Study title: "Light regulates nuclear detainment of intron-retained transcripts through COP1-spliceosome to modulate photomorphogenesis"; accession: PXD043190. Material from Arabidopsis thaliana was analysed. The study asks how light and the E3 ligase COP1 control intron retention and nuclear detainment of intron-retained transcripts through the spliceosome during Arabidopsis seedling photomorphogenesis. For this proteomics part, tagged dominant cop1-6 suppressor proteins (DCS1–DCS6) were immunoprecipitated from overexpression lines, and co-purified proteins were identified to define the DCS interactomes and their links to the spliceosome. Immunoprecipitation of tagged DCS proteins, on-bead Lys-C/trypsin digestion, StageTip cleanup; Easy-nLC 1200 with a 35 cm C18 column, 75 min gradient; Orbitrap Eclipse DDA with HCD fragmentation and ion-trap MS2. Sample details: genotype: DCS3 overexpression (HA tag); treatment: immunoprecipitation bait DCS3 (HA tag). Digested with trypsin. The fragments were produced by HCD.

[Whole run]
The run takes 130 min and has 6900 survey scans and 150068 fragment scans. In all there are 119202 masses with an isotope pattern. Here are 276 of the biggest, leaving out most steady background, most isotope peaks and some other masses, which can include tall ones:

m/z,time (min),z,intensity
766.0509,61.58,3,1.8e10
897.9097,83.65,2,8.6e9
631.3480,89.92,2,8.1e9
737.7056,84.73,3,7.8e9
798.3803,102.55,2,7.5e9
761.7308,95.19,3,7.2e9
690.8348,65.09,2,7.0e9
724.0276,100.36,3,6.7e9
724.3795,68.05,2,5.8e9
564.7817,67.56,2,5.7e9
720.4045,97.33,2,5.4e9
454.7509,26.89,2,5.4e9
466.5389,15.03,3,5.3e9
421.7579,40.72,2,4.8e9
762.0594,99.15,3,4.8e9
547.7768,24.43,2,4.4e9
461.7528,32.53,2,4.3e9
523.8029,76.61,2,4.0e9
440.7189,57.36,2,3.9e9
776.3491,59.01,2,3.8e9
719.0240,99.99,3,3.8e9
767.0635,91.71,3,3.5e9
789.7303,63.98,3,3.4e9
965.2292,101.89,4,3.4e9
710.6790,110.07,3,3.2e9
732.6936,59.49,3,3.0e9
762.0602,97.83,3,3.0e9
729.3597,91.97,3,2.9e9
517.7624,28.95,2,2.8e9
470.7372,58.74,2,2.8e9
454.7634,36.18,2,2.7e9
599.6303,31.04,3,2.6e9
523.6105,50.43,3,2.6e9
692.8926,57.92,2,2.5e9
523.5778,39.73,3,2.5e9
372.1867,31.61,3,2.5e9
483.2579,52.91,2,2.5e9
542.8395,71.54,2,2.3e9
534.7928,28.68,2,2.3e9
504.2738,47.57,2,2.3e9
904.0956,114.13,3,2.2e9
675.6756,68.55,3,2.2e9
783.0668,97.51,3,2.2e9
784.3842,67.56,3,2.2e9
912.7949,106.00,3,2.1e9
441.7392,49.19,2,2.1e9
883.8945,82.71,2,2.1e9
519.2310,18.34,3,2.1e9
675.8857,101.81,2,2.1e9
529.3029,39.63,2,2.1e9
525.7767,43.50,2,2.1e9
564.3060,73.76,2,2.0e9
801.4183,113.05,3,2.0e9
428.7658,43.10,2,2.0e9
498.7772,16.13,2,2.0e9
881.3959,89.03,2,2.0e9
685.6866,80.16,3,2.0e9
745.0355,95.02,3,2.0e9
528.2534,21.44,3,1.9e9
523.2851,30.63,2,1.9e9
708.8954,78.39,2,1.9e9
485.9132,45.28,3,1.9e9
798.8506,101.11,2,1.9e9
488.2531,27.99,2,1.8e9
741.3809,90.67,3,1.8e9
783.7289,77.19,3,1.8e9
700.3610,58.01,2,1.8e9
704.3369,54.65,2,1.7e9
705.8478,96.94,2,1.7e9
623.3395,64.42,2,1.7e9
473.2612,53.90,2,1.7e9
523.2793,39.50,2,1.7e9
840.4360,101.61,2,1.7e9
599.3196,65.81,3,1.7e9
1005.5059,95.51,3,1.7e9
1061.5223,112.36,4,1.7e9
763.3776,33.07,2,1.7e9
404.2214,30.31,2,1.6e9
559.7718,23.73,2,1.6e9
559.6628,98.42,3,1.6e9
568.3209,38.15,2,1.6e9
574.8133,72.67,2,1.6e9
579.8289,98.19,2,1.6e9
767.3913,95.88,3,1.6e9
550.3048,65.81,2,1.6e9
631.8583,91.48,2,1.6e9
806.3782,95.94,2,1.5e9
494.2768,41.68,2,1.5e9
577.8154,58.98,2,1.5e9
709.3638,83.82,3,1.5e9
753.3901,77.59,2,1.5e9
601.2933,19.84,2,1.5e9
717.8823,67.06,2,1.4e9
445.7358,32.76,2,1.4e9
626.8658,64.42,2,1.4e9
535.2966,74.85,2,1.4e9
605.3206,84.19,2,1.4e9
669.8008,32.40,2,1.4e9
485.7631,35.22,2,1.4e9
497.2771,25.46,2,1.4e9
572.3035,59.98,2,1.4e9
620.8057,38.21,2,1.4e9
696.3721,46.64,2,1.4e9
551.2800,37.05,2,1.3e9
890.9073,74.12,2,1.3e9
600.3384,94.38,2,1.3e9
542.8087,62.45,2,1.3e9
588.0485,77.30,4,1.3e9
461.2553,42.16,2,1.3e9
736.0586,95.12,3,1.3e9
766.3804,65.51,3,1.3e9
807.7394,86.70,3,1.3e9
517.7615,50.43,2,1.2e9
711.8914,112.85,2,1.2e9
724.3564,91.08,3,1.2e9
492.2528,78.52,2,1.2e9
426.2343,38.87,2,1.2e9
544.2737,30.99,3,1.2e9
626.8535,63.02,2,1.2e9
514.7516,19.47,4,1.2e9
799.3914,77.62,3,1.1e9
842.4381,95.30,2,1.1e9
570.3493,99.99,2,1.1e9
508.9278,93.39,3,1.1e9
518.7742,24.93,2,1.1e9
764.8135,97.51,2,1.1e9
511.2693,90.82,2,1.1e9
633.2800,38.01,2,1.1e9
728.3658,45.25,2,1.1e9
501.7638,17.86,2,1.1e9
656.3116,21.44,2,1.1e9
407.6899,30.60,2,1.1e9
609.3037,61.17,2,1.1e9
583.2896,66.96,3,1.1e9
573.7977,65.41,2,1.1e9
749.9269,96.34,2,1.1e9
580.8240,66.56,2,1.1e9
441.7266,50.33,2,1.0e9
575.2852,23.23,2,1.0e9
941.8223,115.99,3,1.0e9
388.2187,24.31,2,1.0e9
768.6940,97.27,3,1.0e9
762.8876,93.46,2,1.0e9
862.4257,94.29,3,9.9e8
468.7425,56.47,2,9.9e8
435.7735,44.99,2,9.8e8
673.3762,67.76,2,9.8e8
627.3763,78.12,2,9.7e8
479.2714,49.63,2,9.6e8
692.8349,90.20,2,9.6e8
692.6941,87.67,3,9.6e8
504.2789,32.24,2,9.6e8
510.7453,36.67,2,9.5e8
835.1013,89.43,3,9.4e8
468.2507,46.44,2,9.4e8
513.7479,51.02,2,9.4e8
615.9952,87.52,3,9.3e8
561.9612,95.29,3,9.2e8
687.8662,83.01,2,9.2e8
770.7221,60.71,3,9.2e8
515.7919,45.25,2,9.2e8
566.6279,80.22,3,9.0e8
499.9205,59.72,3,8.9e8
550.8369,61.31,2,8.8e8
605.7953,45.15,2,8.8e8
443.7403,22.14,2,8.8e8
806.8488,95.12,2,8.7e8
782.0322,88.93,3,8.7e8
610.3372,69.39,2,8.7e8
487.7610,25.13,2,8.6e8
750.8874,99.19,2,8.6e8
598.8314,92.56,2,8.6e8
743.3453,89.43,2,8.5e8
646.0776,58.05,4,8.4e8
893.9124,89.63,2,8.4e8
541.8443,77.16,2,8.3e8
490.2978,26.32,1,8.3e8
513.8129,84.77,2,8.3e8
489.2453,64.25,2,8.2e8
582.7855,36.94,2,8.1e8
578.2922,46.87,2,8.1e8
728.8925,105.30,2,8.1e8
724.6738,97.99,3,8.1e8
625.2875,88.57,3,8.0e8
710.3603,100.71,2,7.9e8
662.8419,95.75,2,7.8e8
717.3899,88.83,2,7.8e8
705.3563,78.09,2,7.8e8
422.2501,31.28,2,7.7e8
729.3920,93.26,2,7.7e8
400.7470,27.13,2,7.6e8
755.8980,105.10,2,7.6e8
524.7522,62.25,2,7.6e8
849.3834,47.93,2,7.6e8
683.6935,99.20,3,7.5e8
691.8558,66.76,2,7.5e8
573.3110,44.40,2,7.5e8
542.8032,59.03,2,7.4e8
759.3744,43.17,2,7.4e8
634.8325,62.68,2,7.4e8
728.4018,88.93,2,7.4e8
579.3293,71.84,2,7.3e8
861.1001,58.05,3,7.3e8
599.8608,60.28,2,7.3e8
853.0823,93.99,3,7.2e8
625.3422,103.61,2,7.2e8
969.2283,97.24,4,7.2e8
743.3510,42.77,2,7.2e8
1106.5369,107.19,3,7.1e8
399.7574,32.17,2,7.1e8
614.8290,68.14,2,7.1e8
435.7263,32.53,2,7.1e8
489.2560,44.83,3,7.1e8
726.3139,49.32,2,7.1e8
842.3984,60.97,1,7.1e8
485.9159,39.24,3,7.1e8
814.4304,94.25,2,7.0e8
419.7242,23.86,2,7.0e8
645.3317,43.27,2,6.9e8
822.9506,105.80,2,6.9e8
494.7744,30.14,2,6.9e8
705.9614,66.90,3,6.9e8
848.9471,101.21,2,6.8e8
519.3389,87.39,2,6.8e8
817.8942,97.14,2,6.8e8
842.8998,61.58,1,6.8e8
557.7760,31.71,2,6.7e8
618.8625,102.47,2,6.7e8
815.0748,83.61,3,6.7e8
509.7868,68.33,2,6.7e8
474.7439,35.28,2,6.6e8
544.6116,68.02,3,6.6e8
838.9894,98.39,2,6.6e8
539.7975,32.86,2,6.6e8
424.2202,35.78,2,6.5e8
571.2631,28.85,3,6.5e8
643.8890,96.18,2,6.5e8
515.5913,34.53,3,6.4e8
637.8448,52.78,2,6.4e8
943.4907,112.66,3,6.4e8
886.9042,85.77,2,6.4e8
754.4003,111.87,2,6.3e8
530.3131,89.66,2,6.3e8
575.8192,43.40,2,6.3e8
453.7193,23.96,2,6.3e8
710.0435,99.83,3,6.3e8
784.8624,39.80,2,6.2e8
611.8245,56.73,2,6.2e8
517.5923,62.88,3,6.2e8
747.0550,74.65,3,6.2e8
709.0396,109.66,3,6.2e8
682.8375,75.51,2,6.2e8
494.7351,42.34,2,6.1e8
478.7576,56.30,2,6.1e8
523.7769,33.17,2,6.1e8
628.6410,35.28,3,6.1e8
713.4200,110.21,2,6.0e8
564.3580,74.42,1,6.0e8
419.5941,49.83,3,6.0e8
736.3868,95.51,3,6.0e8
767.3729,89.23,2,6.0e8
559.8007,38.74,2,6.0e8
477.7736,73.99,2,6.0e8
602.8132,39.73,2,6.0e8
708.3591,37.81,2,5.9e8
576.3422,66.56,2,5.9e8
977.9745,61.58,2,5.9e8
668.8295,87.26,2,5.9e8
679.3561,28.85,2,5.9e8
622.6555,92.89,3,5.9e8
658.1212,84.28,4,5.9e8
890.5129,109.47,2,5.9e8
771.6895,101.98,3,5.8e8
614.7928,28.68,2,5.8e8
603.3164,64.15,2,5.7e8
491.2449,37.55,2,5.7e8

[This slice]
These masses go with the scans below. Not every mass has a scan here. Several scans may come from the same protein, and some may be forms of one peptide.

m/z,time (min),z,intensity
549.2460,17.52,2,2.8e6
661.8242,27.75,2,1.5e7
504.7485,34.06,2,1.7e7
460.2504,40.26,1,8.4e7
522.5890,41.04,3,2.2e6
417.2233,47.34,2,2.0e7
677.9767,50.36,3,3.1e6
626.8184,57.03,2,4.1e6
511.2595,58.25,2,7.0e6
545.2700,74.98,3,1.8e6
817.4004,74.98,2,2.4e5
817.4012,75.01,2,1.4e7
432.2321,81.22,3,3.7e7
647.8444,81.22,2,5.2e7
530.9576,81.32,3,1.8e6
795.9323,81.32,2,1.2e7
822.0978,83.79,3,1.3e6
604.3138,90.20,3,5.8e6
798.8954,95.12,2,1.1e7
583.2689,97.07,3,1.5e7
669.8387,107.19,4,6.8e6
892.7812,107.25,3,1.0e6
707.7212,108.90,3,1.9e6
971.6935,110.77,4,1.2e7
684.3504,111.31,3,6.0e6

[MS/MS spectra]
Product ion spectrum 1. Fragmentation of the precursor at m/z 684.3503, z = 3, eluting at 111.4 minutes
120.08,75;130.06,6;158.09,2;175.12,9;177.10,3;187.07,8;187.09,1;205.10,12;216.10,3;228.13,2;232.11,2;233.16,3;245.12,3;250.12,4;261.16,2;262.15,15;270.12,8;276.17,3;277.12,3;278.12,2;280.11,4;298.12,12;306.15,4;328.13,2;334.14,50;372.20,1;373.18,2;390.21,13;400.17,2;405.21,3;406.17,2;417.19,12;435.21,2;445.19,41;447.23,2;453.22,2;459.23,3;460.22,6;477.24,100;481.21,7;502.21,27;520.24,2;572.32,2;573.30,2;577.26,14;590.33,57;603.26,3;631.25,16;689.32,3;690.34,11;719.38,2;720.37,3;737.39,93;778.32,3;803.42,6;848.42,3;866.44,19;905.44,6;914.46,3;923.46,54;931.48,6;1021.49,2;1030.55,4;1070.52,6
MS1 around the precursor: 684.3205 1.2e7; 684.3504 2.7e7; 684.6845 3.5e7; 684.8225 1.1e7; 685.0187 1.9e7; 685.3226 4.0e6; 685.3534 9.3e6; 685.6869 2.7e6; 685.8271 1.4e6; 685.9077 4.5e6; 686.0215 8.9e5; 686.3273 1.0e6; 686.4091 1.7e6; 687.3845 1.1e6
Peak identities:
175.12: y1+ +R
276.17: y2+ +T
405.21: y3+ +E
520.24: y4+ +D
577.26: y5+ +G
690.34: y6+ +L
803.42: y7+ +L
931.48: y8+ +Q
1030.55: y9+ +V
278.12: b2+ +NY
406.17: b3+ +Q
1021.49: b9+
158.09: y1-NH3+
914.46: y8-NH3+
689.32: b6-H2O+
250.12: a2+
Top hit: NYQTTVSQVVQLLGDETR (confidence 0.90)

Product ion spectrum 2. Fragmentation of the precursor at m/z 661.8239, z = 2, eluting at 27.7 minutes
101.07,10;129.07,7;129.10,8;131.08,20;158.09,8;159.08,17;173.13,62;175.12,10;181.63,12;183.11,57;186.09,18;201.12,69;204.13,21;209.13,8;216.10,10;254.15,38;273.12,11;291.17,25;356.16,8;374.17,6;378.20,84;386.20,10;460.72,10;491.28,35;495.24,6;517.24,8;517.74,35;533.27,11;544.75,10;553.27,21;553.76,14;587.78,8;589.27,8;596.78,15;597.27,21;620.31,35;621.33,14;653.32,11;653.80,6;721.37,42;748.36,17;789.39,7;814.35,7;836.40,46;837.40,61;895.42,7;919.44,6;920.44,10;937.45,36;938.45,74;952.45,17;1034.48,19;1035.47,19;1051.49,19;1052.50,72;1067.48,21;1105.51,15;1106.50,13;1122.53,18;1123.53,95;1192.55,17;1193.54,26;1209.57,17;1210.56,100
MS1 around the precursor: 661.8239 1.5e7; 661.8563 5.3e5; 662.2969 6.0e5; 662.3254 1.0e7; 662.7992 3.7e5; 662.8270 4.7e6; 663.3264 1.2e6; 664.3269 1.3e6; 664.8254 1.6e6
Peak identities:
204.13: y2+ +GK
291.17: y3+ +S
378.20: y4+ +S
491.28: y5+ +I
721.37: y7+ +TE
836.40: y8+ +D
937.45: y9+ +T
1051.49: y10+ +N
1122.53: y11+ +A
1209.57: y12+ +S
201.12: b2+ +IS
386.20: b4+ +AN
129.10: y1-H2O+
919.44: y9-H2O+
517.24: y10-H2O++
183.11: b2-H2O+
254.15: b3-H2O+
814.35: b8-H2O+
173.13: a2+
131.08: internal SA-CO
158.09: internal AN-CO
159.08: internal SA
186.09: internal AN
216.10: internal NT
273.12: internal SAN
374.17: internal SANT
Top hit: ISANTDTEISSGK (confidence 0.99)

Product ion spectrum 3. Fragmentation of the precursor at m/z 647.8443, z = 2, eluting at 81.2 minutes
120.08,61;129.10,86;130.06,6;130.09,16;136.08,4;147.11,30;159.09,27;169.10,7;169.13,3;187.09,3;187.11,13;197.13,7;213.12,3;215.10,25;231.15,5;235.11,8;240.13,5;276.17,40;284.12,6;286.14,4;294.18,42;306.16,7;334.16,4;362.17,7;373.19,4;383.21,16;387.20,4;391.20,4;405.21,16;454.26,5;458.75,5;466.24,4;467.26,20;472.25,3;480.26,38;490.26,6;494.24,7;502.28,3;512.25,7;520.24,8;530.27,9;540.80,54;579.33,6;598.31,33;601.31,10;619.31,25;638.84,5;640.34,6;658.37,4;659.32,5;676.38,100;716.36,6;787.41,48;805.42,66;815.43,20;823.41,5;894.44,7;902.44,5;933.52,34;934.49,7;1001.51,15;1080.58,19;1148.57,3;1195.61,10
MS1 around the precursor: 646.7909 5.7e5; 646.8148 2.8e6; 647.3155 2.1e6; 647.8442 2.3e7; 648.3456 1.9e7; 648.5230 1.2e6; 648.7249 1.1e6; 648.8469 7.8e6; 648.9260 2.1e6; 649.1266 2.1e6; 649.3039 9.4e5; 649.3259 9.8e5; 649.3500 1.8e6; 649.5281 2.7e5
Peak identities:
147.11: y1+ +K
294.18: y2+ +F
480.26: y3+ +W
579.33: y4+ +V
676.38: y5+ +P
805.42: y6+ +E
933.52: y7+ +K
467.26: y7++
1080.58: y8+ +F
540.80: y8++
1195.61: y9+ +D
598.31: y9++
215.10: b2+ +VD
362.17: b3+ +F
490.26: b4+ +K
619.31: b5+ +E
716.36: b6+ +P
815.43: b7+ +V
1001.51: b8+ +W
1148.57: b9+ +F
129.10: y1-H2O+
130.09: y1-NH3+
276.17: y2-H2O+
787.41: y6-H2O+
458.75: y7-NH3++
472.25: b4-H2O+
187.11: a2+
638.84: precursor-H2O++
169.13: internal PV-CO
197.13: internal PV
306.16: internal WF-CO
334.16: internal WF
383.21: internal PVW
387.20: internal FKE-H2O
391.20: internal DFK
405.21: internal FKE
454.26: internal KEPV
512.25: internal EPVW
520.24: internal DFKE
530.27: internal PVWF
120.08: immonium F
159.09: immonium W
Top hit: VDFKEPVWFK (confidence 0.99)

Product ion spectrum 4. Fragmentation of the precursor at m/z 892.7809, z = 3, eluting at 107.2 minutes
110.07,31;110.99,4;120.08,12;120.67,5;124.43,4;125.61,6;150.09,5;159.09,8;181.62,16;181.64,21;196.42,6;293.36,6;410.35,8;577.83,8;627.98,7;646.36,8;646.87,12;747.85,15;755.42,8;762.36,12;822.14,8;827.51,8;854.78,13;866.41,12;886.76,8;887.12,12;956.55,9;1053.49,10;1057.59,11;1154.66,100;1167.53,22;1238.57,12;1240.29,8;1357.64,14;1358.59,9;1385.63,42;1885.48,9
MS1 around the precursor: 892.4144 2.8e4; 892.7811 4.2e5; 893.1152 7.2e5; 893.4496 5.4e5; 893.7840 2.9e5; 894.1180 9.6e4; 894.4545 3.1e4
Peak identities:
827.51: y8+
956.55: y9+ +E
1057.59: y10+ +T
1154.66: y11+ +P
577.83: y11++
646.36: y12++ +H
755.42: y14++ +AF
866.41: b7+
1167.53: b9+ +WD
1238.57: b10+ +A
1385.63: b11+ +F
1053.49: b18++
1357.64: a11+
886.76: precursor-H2O+++
887.12: precursor-NH3+++
110.07: immonium H
120.08: immonium F
159.09: immonium W
646.87: y12++ isotope
Top hit: DRNAYVFWDAFHPTEAANVIIAR (confidence 0.90)

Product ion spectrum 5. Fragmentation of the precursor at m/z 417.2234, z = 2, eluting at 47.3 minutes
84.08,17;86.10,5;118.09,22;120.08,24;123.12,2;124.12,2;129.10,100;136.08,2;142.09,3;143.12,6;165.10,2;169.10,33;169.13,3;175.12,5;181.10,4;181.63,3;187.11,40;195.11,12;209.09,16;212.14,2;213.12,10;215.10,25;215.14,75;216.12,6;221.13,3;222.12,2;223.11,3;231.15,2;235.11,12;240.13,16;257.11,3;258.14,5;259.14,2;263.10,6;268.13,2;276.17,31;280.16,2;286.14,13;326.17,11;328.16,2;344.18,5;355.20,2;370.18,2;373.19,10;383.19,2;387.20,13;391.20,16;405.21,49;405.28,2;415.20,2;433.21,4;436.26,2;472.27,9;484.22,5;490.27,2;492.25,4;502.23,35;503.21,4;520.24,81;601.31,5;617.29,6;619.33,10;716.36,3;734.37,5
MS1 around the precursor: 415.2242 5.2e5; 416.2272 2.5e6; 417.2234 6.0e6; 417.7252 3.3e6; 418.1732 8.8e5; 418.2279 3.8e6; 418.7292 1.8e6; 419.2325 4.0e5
Compared with scan 3, this peptide measures about 461.24 Da lighter. Recurring here: scan 3's b2+, b4+ and b6+. Moved by the same mass: scan 3's y4+ to 118.09 (y1+ here), y5+ to 215.14 (y2+ here), y6+ to 344.18 (y3+ here), y7+ to 472.27 (y4+ here), y9+ to 734.37 (y6+ here).
Peak identities:
118.09: y1+ +V
215.14: y2+ +P
344.18: y3+ +E
472.27: y4+ +K
734.37: y6+ +DF
215.10: b2+ +VD
490.27: b4+ +FK
716.36: b6+ +EP
326.17: y3-H2O+
187.11: a2+
355.20: internal KEP
387.20: internal FKE-H2O
391.20: internal DFK
405.21: internal FKE
520.24: internal DFKE
84.08: immonium K-NH3
120.08: immonium F
Top hit: VDFKEPV (confidence 0.99)

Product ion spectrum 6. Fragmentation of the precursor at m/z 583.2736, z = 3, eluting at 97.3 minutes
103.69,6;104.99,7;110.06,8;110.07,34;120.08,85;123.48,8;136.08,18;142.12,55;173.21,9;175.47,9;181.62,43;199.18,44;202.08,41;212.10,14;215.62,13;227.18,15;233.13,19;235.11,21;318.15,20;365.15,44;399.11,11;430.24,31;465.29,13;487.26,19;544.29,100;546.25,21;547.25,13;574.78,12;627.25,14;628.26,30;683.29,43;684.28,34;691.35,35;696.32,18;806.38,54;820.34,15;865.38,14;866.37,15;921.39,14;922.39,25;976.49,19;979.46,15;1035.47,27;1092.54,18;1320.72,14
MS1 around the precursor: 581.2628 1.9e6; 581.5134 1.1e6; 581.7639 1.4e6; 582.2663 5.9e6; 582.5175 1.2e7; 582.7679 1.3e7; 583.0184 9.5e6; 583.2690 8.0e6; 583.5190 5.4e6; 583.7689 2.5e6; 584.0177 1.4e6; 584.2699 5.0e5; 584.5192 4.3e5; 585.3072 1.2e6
Peak identities:
430.24: y4+
215.62: y4++
487.26: y5+ +G
544.29: y6+ +G
691.35: y7+ +F
806.38: y8+ +D
976.49: y10+ +GI
202.08: b2+ +SN
365.15: b3+ +Y
212.10: internal GGP
318.15: internal PYG
546.25: internal PYGID
120.08: immonium F
136.08: immonium Y
Top hit: SNYFPYGIDFGGPTGR (confidence 0.99)

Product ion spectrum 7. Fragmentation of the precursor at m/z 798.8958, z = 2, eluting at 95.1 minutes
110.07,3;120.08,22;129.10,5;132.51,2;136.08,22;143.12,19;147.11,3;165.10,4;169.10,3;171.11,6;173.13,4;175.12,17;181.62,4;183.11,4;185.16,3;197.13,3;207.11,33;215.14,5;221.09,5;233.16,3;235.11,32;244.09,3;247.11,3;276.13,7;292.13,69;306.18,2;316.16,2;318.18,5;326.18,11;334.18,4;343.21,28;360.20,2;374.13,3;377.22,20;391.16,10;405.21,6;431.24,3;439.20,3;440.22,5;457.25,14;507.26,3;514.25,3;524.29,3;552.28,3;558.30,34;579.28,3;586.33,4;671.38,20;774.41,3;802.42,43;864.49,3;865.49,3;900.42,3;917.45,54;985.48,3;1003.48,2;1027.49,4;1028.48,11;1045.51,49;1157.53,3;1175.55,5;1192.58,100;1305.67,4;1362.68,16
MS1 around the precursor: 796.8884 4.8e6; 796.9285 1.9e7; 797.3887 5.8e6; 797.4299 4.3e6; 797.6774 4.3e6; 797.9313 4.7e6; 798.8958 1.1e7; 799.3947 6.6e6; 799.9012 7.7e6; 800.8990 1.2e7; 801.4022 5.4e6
Peak identities:
175.12: y1+ +R
343.21: y3+ +PA
457.25: y4+ +N
558.30: y5+ +T
671.38: y6+ +I
802.42: y7+ +M
917.45: y8+ +D
1045.51: y9+ +Q
1192.58: y10+ +F
1305.67: y11+ +I
1362.68: y12+ +G
235.11: b2+ +AY
292.13: b3+ +G
405.21: b4+ +I
552.28: b5+ +F
326.18: y3-NH3+
440.22: y4-NH3+
900.42: y8-NH3+
1027.49: y9-H2O+
1028.48: y9-NH3+
514.25: y9-H2O++
1175.55: y10-NH3+
207.11: a2+
377.22: a4+
524.29: a5+
143.12: internal GI-CO
169.10: internal PA
171.11: internal GI
197.13: internal IT-H2O
215.14: internal IT
221.09: internal YG
244.09: internal QD
276.13: internal FQ
318.18: internal GIF
334.18: internal YGI
391.16: internal FQD
120.08: immonium F
136.08: immonium Y
Top hit: AYGIFQDMITNPAR (confidence 0.99)

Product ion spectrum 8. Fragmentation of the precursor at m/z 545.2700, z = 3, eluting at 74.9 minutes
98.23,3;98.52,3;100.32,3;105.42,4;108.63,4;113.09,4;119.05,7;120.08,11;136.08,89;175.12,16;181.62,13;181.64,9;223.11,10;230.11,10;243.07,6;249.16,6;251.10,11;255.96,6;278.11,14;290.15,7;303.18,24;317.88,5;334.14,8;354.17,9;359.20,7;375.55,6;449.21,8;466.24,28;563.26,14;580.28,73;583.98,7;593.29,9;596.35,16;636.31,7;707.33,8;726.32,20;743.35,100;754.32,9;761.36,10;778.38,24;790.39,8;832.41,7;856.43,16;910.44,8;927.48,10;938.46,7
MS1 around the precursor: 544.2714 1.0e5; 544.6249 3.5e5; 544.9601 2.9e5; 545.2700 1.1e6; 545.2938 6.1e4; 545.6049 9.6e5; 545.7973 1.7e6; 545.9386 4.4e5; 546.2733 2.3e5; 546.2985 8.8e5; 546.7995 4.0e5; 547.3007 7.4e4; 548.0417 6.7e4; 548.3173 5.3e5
Peak identities:
175.12: y1+ +R
303.18: y3+ +GA
466.24: y4+ +Y
580.28: y5+ +N
743.35: y6+ +Y
856.43: y7+ +L
927.48: y8+ +A
251.10: b2+ +YS
593.29: b5+ +TQL
707.33: b6+ +N
778.38: b7+ +A
449.21: y4-NH3+
563.26: y5-NH3+
726.32: y6-NH3+
910.44: y8-NH3+
334.14: b3-H2O+
223.11: a2+
230.11: internal TQ
278.11: internal YN
136.08: immonium Y
Top hit: YSTQLNALYNYGAR (confidence 0.99)

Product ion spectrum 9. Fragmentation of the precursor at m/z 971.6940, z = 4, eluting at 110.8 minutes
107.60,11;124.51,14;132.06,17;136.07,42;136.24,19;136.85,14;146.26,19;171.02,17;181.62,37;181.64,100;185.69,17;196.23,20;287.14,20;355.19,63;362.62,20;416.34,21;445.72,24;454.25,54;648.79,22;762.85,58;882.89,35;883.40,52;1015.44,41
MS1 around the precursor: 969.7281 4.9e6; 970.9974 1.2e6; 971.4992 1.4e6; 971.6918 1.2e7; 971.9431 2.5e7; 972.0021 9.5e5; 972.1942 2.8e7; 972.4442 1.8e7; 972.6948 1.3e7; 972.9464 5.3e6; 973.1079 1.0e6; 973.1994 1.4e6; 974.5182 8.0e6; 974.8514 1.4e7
Peak identities: no ion series assigned
Top hit: not identified

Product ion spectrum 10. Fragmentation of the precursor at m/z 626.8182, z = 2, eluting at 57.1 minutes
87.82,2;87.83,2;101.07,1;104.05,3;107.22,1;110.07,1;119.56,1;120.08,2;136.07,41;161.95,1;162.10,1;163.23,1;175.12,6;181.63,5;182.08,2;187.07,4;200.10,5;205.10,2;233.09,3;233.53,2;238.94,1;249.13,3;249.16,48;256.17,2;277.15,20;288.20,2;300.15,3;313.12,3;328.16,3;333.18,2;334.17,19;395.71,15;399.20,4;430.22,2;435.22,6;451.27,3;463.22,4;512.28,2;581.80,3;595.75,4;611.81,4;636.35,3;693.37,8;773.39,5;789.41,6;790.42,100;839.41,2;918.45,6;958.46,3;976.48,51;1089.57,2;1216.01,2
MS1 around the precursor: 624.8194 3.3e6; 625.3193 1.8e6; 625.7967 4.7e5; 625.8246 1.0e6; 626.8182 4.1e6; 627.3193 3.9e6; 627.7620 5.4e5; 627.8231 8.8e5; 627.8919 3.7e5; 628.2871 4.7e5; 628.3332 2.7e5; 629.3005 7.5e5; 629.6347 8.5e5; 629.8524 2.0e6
Peak identities:
175.12: y1+ +R
288.20: y2+ +L
451.27: y3+ +Y
636.35: y5+ +GQ
693.37: y6+ +G
790.42: y7+ +P
395.71: y7++
976.48: y9+ +GE
1089.57: y10+ +L
277.15: b2+ +YL
334.17: b3+ +G
463.22: b4+ +E
773.39: y7-NH3+
958.46: y9-H2O+
249.16: a2+
435.22: a4+
187.07: internal GE
300.15: internal LGE
101.07: immonium Q
136.07: immonium Y
Top hit: YLGEPGGQYLR (confidence 0.99)

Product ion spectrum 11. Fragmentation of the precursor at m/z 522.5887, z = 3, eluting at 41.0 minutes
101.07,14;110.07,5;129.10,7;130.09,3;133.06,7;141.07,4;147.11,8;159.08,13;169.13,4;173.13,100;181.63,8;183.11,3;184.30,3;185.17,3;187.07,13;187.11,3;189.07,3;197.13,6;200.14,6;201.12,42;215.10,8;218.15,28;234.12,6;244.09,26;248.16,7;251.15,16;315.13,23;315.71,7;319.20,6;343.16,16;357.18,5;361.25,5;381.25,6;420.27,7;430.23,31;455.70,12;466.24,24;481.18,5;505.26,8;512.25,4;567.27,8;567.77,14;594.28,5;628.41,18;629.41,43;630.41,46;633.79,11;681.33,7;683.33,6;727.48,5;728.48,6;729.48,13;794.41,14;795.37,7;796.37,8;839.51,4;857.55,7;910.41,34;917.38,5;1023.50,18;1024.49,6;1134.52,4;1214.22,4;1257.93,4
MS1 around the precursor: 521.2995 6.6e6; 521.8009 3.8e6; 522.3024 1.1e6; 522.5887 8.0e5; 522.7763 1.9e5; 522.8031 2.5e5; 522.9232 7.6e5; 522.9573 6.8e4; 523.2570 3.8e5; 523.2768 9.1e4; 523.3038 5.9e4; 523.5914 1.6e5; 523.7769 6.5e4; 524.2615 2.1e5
Peak identities:
147.11: y1+ +K
218.15: y2+ +A
430.23: y4+ +PD
681.33: y6+ +NH
796.37: y7+ +N[Deamidated]
910.41: y8+ +N
455.70: y8++
1023.50: y9+ +L
512.25: y9++
633.79: y11++ +DQ
683.33: y12++ +V
201.12: b2+ +SL
129.10: y1-H2O+
130.09: y1-NH3+
200.14: y2-H2O+
1134.52: y10-NH3+
567.27: y10-H2O++
567.77: y10-NH3++
183.11: b2-H2O+
173.13: a2+
159.08: internal DA-CO
187.07: internal DA
187.11: internal VD-CO
215.10: internal VD
244.09: internal DQ
343.16: internal VDQ
357.18: internal DQL
481.18: internal NN[Deamidated]NH
101.07: immonium Q
110.07: immonium H
Top hit: SLVDQLNN[Deamidated]NHPDAK (confidence 0.75); SLVDQLN[Deamidated]NNHPDAK (confidence 0.20)
The fragments leave the site open.

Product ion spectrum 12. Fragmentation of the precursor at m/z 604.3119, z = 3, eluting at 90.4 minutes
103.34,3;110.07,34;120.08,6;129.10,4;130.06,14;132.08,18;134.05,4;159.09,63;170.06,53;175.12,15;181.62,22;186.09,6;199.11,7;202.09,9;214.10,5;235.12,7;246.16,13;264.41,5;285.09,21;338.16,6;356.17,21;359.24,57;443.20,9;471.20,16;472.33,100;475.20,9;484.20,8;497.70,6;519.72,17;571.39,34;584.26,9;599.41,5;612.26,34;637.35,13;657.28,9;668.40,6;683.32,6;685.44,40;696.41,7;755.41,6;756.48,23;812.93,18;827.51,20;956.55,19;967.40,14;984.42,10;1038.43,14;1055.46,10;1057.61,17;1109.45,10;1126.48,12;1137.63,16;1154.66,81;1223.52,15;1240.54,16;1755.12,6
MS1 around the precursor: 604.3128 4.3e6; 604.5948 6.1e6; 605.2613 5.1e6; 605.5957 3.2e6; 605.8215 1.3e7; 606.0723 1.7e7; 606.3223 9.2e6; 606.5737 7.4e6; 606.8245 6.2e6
Against scan 4, the neutral mass is about 865.41 Da lighter. Shared peaks include that scan's y8+, y9+, y10+, y11+ and y14++.
Peak identities:
175.12: y1+ +R
246.16: y2+ +A
359.24: y3+ +I
472.33: y4+ +I
571.39: y5+ +V
685.44: y6+ +N
756.48: y7+ +A
827.51: y8+ +A
956.55: y9+ +E
1057.61: y10+ +T
1154.66: y11+ +P
755.41: y14++ +AFH
812.93: y15++ +D
657.28: b5+
984.42: b8+ +PTE
1055.46: b9+ +A
1240.54: b11+ +AN
1137.63: y11-NH3+
637.35: y12-H2O++
1223.52: b11-NH3+
612.26: b11-NH3++
186.09: internal AN
199.11: internal PT
235.12: internal HP
356.17: internal AFH
471.20: internal DAFH
110.07: immonium H
120.08: immonium F
159.09: immonium W
Top hit: WDAFHPTEAANVIIAR (confidence 0.99)

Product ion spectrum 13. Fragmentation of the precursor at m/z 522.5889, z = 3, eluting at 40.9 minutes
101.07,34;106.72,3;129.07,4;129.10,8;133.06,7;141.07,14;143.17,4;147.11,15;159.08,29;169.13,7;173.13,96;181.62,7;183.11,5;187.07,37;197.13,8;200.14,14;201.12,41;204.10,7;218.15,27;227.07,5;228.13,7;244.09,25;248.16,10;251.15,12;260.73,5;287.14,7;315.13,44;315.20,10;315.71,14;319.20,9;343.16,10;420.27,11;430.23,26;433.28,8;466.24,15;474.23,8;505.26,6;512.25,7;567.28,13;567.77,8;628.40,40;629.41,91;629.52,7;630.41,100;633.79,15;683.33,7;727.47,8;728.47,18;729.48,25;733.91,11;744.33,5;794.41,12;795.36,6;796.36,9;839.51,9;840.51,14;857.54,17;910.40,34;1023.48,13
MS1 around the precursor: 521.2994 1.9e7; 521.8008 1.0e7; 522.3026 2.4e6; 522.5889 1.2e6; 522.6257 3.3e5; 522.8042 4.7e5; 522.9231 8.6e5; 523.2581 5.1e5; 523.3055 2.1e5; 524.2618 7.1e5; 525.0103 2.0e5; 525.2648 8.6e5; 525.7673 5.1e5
Peak identities:
147.11: y1+ +K
218.15: y2+ +A
430.23: y4+ +PD
567.28: y5+ +H
796.36: y7+ +N[Deamidated]N
910.40: y8+ +N
1023.48: y9+ +L
512.25: y9++
633.79: y11++ +DQ
683.33: y12++ +V
201.12: b2+ +SL
129.10: y1-H2O+
200.14: y2-H2O+
567.77: y10-NH3++
183.11: b2-H2O+
173.13: a2+
343.16: internal VDQ
101.07: immonium Q
Top hit: SLVDQLNN[Deamidated]NHPDAK (confidence 0.55); SLVDQLNNN[Deamidated]HPDAK (confidence 0.35); SLVDQLN[Deamidated]NNHPDAK (confidence 0.05)
The fragments leave the site open.

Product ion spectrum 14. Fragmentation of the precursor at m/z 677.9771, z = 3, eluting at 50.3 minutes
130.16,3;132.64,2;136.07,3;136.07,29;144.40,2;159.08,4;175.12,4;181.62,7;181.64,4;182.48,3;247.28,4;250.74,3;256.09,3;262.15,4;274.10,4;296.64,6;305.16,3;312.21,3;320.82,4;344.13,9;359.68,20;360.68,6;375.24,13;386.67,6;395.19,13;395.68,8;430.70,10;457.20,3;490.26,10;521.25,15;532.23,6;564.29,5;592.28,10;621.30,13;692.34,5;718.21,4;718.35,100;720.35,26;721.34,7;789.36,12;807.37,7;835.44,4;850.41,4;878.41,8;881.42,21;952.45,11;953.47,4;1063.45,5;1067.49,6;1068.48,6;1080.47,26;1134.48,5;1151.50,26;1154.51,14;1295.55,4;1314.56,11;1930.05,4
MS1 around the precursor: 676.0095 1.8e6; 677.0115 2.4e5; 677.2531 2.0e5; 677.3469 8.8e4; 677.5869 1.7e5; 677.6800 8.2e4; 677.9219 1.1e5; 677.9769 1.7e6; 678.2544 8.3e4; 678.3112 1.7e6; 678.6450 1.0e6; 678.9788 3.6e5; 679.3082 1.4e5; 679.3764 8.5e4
Peak identities:
175.12: y1+ +R
262.15: y2+ +S
375.24: y3+ +I
490.26: y4+ +D
621.30: y5+ +M
718.35: y6+ +P
359.68: y6++
881.42: y7+ +Y
952.45: y8+ +A
1067.49: y9+ +D
1154.51: y10+ +S
521.25: b4+
592.28: b5+ +A
296.64: b5++
720.35: b6+ +Q
360.68: b6++
807.37: b7+ +S
878.41: b8+ +A
1080.47: b10+ +SD
1151.50: b11+ +A
1314.56: b12+ +Y
1295.55: y12-NH3+
789.36: b7-H2O+
395.19: b7-H2O++
430.70: b8-H2O++
532.23: b10-NH3++
1134.48: b11-NH3+
564.29: a5+
692.34: a6+
850.41: a8+
159.08: internal SA
256.09: internal ASD-H2O
274.10: internal ASD
344.13: internal PMD
136.07: immonium Y
Top hit: RSYNAQSASDAYPMDISR (confidence 0.99)

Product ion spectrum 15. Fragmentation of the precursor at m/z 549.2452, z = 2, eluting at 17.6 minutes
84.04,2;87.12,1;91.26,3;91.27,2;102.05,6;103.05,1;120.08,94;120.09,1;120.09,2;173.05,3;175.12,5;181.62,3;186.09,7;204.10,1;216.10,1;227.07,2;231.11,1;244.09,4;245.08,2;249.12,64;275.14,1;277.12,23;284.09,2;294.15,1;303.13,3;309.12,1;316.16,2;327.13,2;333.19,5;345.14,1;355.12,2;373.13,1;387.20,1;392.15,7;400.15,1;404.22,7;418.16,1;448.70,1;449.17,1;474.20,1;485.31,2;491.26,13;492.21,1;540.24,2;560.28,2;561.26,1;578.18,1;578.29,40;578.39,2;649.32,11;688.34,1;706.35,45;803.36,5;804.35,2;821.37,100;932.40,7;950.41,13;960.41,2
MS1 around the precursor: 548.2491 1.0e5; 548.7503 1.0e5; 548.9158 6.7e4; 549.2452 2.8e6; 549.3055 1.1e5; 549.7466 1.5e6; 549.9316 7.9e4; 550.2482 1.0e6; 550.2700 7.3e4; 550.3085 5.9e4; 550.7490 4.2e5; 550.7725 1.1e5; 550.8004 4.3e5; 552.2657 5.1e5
Peak identities:
175.12: y1+ +R
333.19: y3+ +GT
404.22: y4+ +A
491.26: y5+ +S
578.29: y6+ +S
649.32: y7+ +A
706.35: y8+ +G
821.37: y9+ +D
950.41: y10+ +E
277.12: b2+ +FE
392.15: b3+ +D
449.17: b4+ +G
316.16: y3-NH3+
387.20: y4-NH3+
560.28: y6-H2O+
561.26: y6-NH3+
688.34: y8-H2O+
803.36: y9-H2O+
804.35: y9-NH3+
932.40: y10-H2O+
249.12: a2+
540.24: precursor-H2O++
173.05: internal DG
216.10: internal GAS
227.07: internal ED-H2O
244.09: internal DGA
245.08: internal ED
373.13: internal EDGA
84.04: immonium E-H2O
102.05: immonium E
120.08: immonium F
Top hit: FEDGASSAGTR (confidence 0.99)

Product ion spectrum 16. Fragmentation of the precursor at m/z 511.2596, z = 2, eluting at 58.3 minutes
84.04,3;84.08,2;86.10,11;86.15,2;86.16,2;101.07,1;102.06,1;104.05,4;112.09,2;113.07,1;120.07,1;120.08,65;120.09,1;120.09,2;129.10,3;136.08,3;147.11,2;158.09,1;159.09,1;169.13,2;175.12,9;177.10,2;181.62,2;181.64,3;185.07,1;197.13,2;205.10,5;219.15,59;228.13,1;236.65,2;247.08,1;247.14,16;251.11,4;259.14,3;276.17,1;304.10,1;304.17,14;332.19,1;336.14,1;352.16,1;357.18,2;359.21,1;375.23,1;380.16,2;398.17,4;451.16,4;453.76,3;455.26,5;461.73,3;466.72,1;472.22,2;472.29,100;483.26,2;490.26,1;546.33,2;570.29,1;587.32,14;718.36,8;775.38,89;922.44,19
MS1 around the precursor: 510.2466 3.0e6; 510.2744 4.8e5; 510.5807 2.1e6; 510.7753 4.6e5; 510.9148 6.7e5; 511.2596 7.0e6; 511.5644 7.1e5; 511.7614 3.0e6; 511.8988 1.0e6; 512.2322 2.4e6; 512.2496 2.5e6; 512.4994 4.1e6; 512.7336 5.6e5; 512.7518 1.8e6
Peak identities:
175.12: y1+ +R
276.17: y2+ +T
375.23: y3+ +V
472.29: y4+ +P
236.65: y4++
587.32: y5+ +D
718.36: y6+ +M
775.38: y7+ +G
922.44: y8+ +F
461.73: y8++
247.14: b2+ +VF
304.17: b3+ +G
158.09: y1-NH3+
259.14: y2-NH3+
455.26: y4-NH3+
228.13: y4-NH3++
570.29: y5-NH3+
219.15: a2+
169.13: internal PV-CO
177.10: internal FG-CO
197.13: internal PV
205.10: internal FG
247.08: internal MD
304.10: internal GMD
336.14: internal FGM
451.16: internal FGMD
104.05: immonium M
112.09: immonium R-NH3
120.08: immonium F
Top hit: VFGMDPVTR (confidence 0.99)

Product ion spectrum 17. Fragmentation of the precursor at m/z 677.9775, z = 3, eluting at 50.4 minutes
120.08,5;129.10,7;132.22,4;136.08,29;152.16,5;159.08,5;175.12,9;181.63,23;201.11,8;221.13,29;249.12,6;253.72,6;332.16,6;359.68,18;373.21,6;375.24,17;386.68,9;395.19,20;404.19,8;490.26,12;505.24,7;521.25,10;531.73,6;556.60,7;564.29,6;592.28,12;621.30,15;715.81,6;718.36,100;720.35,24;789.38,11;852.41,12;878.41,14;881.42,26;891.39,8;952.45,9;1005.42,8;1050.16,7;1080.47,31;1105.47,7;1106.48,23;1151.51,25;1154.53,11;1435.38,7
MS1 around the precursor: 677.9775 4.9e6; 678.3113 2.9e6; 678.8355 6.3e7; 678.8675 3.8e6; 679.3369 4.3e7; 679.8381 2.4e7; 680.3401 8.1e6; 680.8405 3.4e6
The same precursor as scan 14 and at about the same time. Shared peaks include scan 14's y3+, y4+, y5+, y6+, y6++, y7+, y8+ and y10+.
Peak identities:
175.12: y1+ +R
375.24: y3+ +IS
490.26: y4+ +D
621.30: y5+ +M
718.36: y6+ +P
359.68: y6++
881.42: y7+ +Y
952.45: y8+ +A
1154.53: y10+ +SD
521.25: b4+
592.28: b5+ +A
720.35: b6+ +Q
404.19: b7++ +S
878.41: b8+ +A
1080.47: b10+ +SD
1151.51: b11+ +A
789.38: b7-H2O+
395.19: b7-H2O++
531.73: b10-H2O++
159.08: internal SA
136.08: immonium Y
Top hit: RSYNAQSASDAYPMDISR (confidence 0.99)

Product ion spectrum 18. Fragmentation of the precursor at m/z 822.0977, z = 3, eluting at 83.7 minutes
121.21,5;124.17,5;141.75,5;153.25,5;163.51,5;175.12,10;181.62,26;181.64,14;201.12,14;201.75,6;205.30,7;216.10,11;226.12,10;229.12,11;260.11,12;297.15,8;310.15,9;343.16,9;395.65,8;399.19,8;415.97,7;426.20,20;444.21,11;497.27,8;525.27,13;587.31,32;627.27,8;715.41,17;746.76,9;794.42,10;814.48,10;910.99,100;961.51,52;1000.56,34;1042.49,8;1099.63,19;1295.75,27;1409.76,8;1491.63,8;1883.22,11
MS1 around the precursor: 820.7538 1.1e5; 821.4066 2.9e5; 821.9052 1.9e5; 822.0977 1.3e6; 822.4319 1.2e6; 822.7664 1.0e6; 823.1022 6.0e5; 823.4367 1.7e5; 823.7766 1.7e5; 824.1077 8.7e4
Peak identities:
175.12: y1+ +R
587.31: y5+
715.41: y6+ +K
814.48: y7+ +V
1000.56: y8+ +W
1099.63: y9+ +V
1295.75: y11+ +PV
910.99: y16++
961.51: y17++ +T
229.12: b2+ +VE
343.16: b3+ +N
444.21: b4+ +T
426.20: b4-H2O+
525.27: b5-H2O+
201.12: a2+
216.10: internal NT
226.12: internal PQ
Top hit: VENTVTPQADNPVVWVKPVTDR (confidence 0.99)

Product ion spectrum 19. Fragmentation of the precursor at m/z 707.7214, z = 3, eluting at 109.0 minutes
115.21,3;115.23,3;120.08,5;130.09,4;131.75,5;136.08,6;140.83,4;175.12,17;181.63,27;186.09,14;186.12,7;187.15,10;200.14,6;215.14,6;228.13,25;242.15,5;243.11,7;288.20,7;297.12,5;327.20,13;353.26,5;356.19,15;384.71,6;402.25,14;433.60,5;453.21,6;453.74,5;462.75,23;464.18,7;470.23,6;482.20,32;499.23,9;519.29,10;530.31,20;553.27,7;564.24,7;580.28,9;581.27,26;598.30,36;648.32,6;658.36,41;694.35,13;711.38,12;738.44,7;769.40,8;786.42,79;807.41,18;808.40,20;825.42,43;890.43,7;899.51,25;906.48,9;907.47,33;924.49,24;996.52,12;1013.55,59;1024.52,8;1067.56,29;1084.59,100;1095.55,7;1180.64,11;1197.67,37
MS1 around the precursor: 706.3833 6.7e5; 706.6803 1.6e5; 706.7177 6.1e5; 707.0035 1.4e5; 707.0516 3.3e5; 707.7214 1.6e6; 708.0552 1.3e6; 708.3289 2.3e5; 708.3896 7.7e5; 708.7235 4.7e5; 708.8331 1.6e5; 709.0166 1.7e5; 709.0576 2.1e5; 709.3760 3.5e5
Peak identities:
175.12: y1+ +R
288.20: y2+ +L
402.25: y3+ +N
530.31: y4+ +Q
658.36: y5+ +Q
786.42: y6+ +Q
899.51: y7+ +L
1013.55: y8+ +N
1084.59: y9+ +A
1197.67: y10+ +I
243.11: b2+ +QN
499.23: b5+ +ANA
598.30: b6+ +V
711.38: b7+ +L
825.42: b8+ +N
924.49: b9+ +V
769.40: y6-NH3+
996.52: y8-NH3+
1067.56: y9-NH3+
1180.64: y10-NH3+
297.12: b3-NH3+
482.20: b5-NH3+
580.28: b6-H2O+
581.27: b6-NH3+
694.35: b7-NH3+
807.41: b8-H2O+
808.40: b8-NH3+
906.48: b9-H2O+
907.47: b9-NH3+
186.09: internal NA
200.14: internal LN-CO
228.13: internal LN
242.15: internal LQ
327.20: internal VLN
356.19: internal NLQ
Top hit: QNANAVLNVIANLQQQNLR (confidence 0.99)

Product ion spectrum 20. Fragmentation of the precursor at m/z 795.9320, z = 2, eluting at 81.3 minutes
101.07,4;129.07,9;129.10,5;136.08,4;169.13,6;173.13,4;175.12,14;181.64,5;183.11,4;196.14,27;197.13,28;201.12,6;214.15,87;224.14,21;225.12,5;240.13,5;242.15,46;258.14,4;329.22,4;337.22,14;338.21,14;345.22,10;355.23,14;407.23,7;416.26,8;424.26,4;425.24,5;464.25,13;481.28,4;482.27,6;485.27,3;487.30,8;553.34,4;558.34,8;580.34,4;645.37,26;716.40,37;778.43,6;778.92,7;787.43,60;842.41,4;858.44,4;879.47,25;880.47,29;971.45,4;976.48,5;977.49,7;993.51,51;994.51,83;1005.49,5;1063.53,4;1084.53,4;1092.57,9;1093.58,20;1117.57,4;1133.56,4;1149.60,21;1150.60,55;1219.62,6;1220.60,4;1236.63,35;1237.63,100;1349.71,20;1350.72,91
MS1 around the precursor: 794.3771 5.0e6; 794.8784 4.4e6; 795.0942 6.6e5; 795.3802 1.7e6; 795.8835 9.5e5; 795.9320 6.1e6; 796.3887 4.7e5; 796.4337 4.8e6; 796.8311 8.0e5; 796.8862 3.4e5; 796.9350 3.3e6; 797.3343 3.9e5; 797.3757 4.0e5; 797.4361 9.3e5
Peak identities:
175.12: y1+ +R
345.22: y3+ +GI
416.26: y4+ +A
487.30: y5+ +A
558.34: y6+ +A
645.37: y7+ +S
716.40: y8+ +A
879.47: y9+ +Y
993.51: y10+ +N
1092.57: y11+ +V
1149.60: y12+ +G
1236.63: y13+ +S
1349.71: y14+ +L
242.15: b2+ +QI
355.23: b3+ +L
976.48: y10-NH3+
224.14: b2-H2O+
225.12: b2-NH3+
337.22: b3-H2O+
338.21: b3-NH3+
424.26: b4-H2O+
425.24: b4-NH3+
481.28: b5-H2O+
580.34: b6-H2O+
858.44: b8-NH3+
101.07: a1+
214.15: a2+
129.07: internal AG
173.13: internal LS-CO
183.11: internal LS-H2O
201.12: internal LS
240.13: internal LSG-H2O
258.14: internal LSG
136.08: immonium Y
Top hit: QILSGVNYASAAAGIR (confidence 0.99)

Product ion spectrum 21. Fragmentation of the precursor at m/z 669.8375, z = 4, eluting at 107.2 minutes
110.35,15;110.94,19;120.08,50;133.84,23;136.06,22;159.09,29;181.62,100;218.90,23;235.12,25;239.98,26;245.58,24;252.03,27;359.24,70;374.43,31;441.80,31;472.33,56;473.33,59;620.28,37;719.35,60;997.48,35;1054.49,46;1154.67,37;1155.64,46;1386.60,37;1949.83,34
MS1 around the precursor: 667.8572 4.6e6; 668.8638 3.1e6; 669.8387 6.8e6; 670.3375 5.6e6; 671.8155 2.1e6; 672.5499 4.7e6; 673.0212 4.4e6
Relative to scan 12, this peptide measures about 865.41 Da heavier. The peaks in common include scan 12's y3+, y4+ and y11+.
Peak identities:
359.24: y3+ +IAR
472.33: y4+ +I
1154.67: y11+
620.28: b5+
719.35: b6+ +V
120.08: immonium F
159.09: immonium W
Top hit: DRNAYVFWDAFHPTEAANVIIAR (confidence 0.60); something else (confidence 0.40)

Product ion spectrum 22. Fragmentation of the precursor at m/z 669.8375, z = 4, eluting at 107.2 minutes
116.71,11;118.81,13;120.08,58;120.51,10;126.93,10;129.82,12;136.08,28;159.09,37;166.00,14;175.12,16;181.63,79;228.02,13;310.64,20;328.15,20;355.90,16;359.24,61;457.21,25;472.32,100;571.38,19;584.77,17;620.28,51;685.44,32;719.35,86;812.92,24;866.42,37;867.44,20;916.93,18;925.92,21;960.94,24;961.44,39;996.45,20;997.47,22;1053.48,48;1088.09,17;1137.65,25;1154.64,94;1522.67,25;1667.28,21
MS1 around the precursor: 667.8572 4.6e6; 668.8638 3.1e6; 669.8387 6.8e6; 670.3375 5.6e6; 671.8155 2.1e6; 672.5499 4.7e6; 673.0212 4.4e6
The same neutral mass as scan 4, in a different charge state and at about the same time. The peaks in common include scan 4's b7+, b18++ and y11+.
Peak identities:
175.12: y1+ +R
359.24: y3+ +IA
472.32: y4+ +I
571.38: y5+ +V
685.44: y6+ +N
1154.64: y11+
812.92: y15++
457.21: b4+
620.28: b5+ +Y
310.64: b5++
719.35: b6+ +V
866.42: b7+ +F
1522.67: b12+
960.94: b16++
996.45: b17++ +A
1053.48: b18++ +N
1137.65: y11-NH3+
328.15: internal PTE
120.08: immonium F
136.08: immonium Y
159.09: immonium W
961.44: b16++ isotope
Top hit: DRNAYVFWDAFHPTEAANVIIAR (confidence 0.99)

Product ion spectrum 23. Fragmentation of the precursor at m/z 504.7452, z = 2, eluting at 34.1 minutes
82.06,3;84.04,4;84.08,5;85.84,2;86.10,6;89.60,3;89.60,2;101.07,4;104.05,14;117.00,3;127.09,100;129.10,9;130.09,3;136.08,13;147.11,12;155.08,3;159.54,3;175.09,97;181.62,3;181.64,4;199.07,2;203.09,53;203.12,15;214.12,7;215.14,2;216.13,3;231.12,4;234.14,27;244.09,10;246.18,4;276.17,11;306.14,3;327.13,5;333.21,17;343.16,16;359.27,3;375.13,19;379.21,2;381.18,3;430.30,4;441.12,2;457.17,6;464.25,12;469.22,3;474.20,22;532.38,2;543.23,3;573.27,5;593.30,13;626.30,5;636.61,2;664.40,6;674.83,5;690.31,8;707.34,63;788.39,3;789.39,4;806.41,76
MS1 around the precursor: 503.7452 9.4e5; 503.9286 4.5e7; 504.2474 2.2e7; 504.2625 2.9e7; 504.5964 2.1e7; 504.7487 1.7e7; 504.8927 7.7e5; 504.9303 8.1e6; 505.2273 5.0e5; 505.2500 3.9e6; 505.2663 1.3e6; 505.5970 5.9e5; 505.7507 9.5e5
Peak identities:
147.11: y1+ +K
234.14: y2+ +S
333.21: y3+ +V
464.25: y4+ +M
593.30: y5+ +E
707.34: y6+ +N
806.41: y7+ +V
469.22: y8++ +M
203.09: b2+ +AM
129.10: y1-H2O+
130.09: y1-NH3+
216.13: y2-H2O+
690.31: y6-NH3+
788.39: y7-H2O+
789.39: y7-NH3+
175.09: a2+
203.12: internal MV-CO
214.12: internal VN
231.12: internal MV
244.09: internal NE
343.16: internal VNE
375.13: internal NEM
474.20: internal MVNE
84.04: immonium E-H2O
84.08: immonium K-NH3
104.05: immonium M
Top hit: AMVNEMVSK (confidence 0.99)

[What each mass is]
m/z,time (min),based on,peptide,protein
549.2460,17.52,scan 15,FEDGASSAGTR,PECT1
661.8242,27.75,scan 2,ISANTDTEISSGK,MD-2-related lipid recognition domain-containing protein / ML domain-containing protein (F4J7G5)
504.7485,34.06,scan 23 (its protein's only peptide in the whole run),AMVNEMVSK,TIM8 (rests on one peptide)
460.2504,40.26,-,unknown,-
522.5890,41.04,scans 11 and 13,SLVDQLNN[Deamidated]NHPDAK (site uncertain),At1g29670
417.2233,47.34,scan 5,VDFKEPV,LHCB3
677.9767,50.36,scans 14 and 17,RSYNAQSASDAYPMDISR,At1g29670
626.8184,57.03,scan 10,YLGEPGGQYLR,hypothetical protein (A0A7G2DZT1)
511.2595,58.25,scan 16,VFGMDPVTR,NRPB3
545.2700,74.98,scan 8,YSTQLNALYNYGAR,At1g29670
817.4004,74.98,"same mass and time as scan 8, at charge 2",YSTQLNALYNYGAR,At1g29670
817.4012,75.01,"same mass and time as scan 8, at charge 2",YSTQLNALYNYGAR,At1g29670
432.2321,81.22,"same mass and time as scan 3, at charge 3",VDFKEPVWFK,LHCB3
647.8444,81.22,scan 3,VDFKEPVWFK,LHCB3
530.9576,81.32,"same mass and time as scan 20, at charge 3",QILSGVNYASAAAGIR,At1g29670
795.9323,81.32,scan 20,QILSGVNYASAAAGIR,At1g29670
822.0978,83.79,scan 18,VENTVTPQADNPVVWVKPVTDR,T11I11.160
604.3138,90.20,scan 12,WDAFHPTEAANVIIAR,At1g29670
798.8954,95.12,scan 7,AYGIFQDMITNPAR,At1g29670
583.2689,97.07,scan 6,SNYFPYGIDFGGPTGR,At1g29670
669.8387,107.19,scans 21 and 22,DRNAYVFWDAFHPTEAANVIIAR,At1g29670
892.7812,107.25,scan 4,DRNAYVFWDAFHPTEAANVIIAR,At1g29670
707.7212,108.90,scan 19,QNANAVLNVIANLQQQNLR,AED3
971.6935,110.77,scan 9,unknown,-
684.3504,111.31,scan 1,NYQTTVSQVVQLLGDETR,At1g29670

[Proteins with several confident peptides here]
- Scans 1, 4, 6, 7, 8, 11, 12, 13, 14, 17, 20 and 22: 9 peptides of GDSL esterase/lipase At1g29670 (At1g29670, Q9C7N4). These scans cover residues 55-70, 101-116, 135-152, 200-213, 256-269, 275-288 and 319-359 of its 363 residues. Scan 21 may belong here too.
- Scans 3 and 5: 2 peptides of Chlorophyll a-b binding protein 3, chloroplastic (LHCB3, Q9S7M0). These scans cover residues 122-131 of its 265 residues.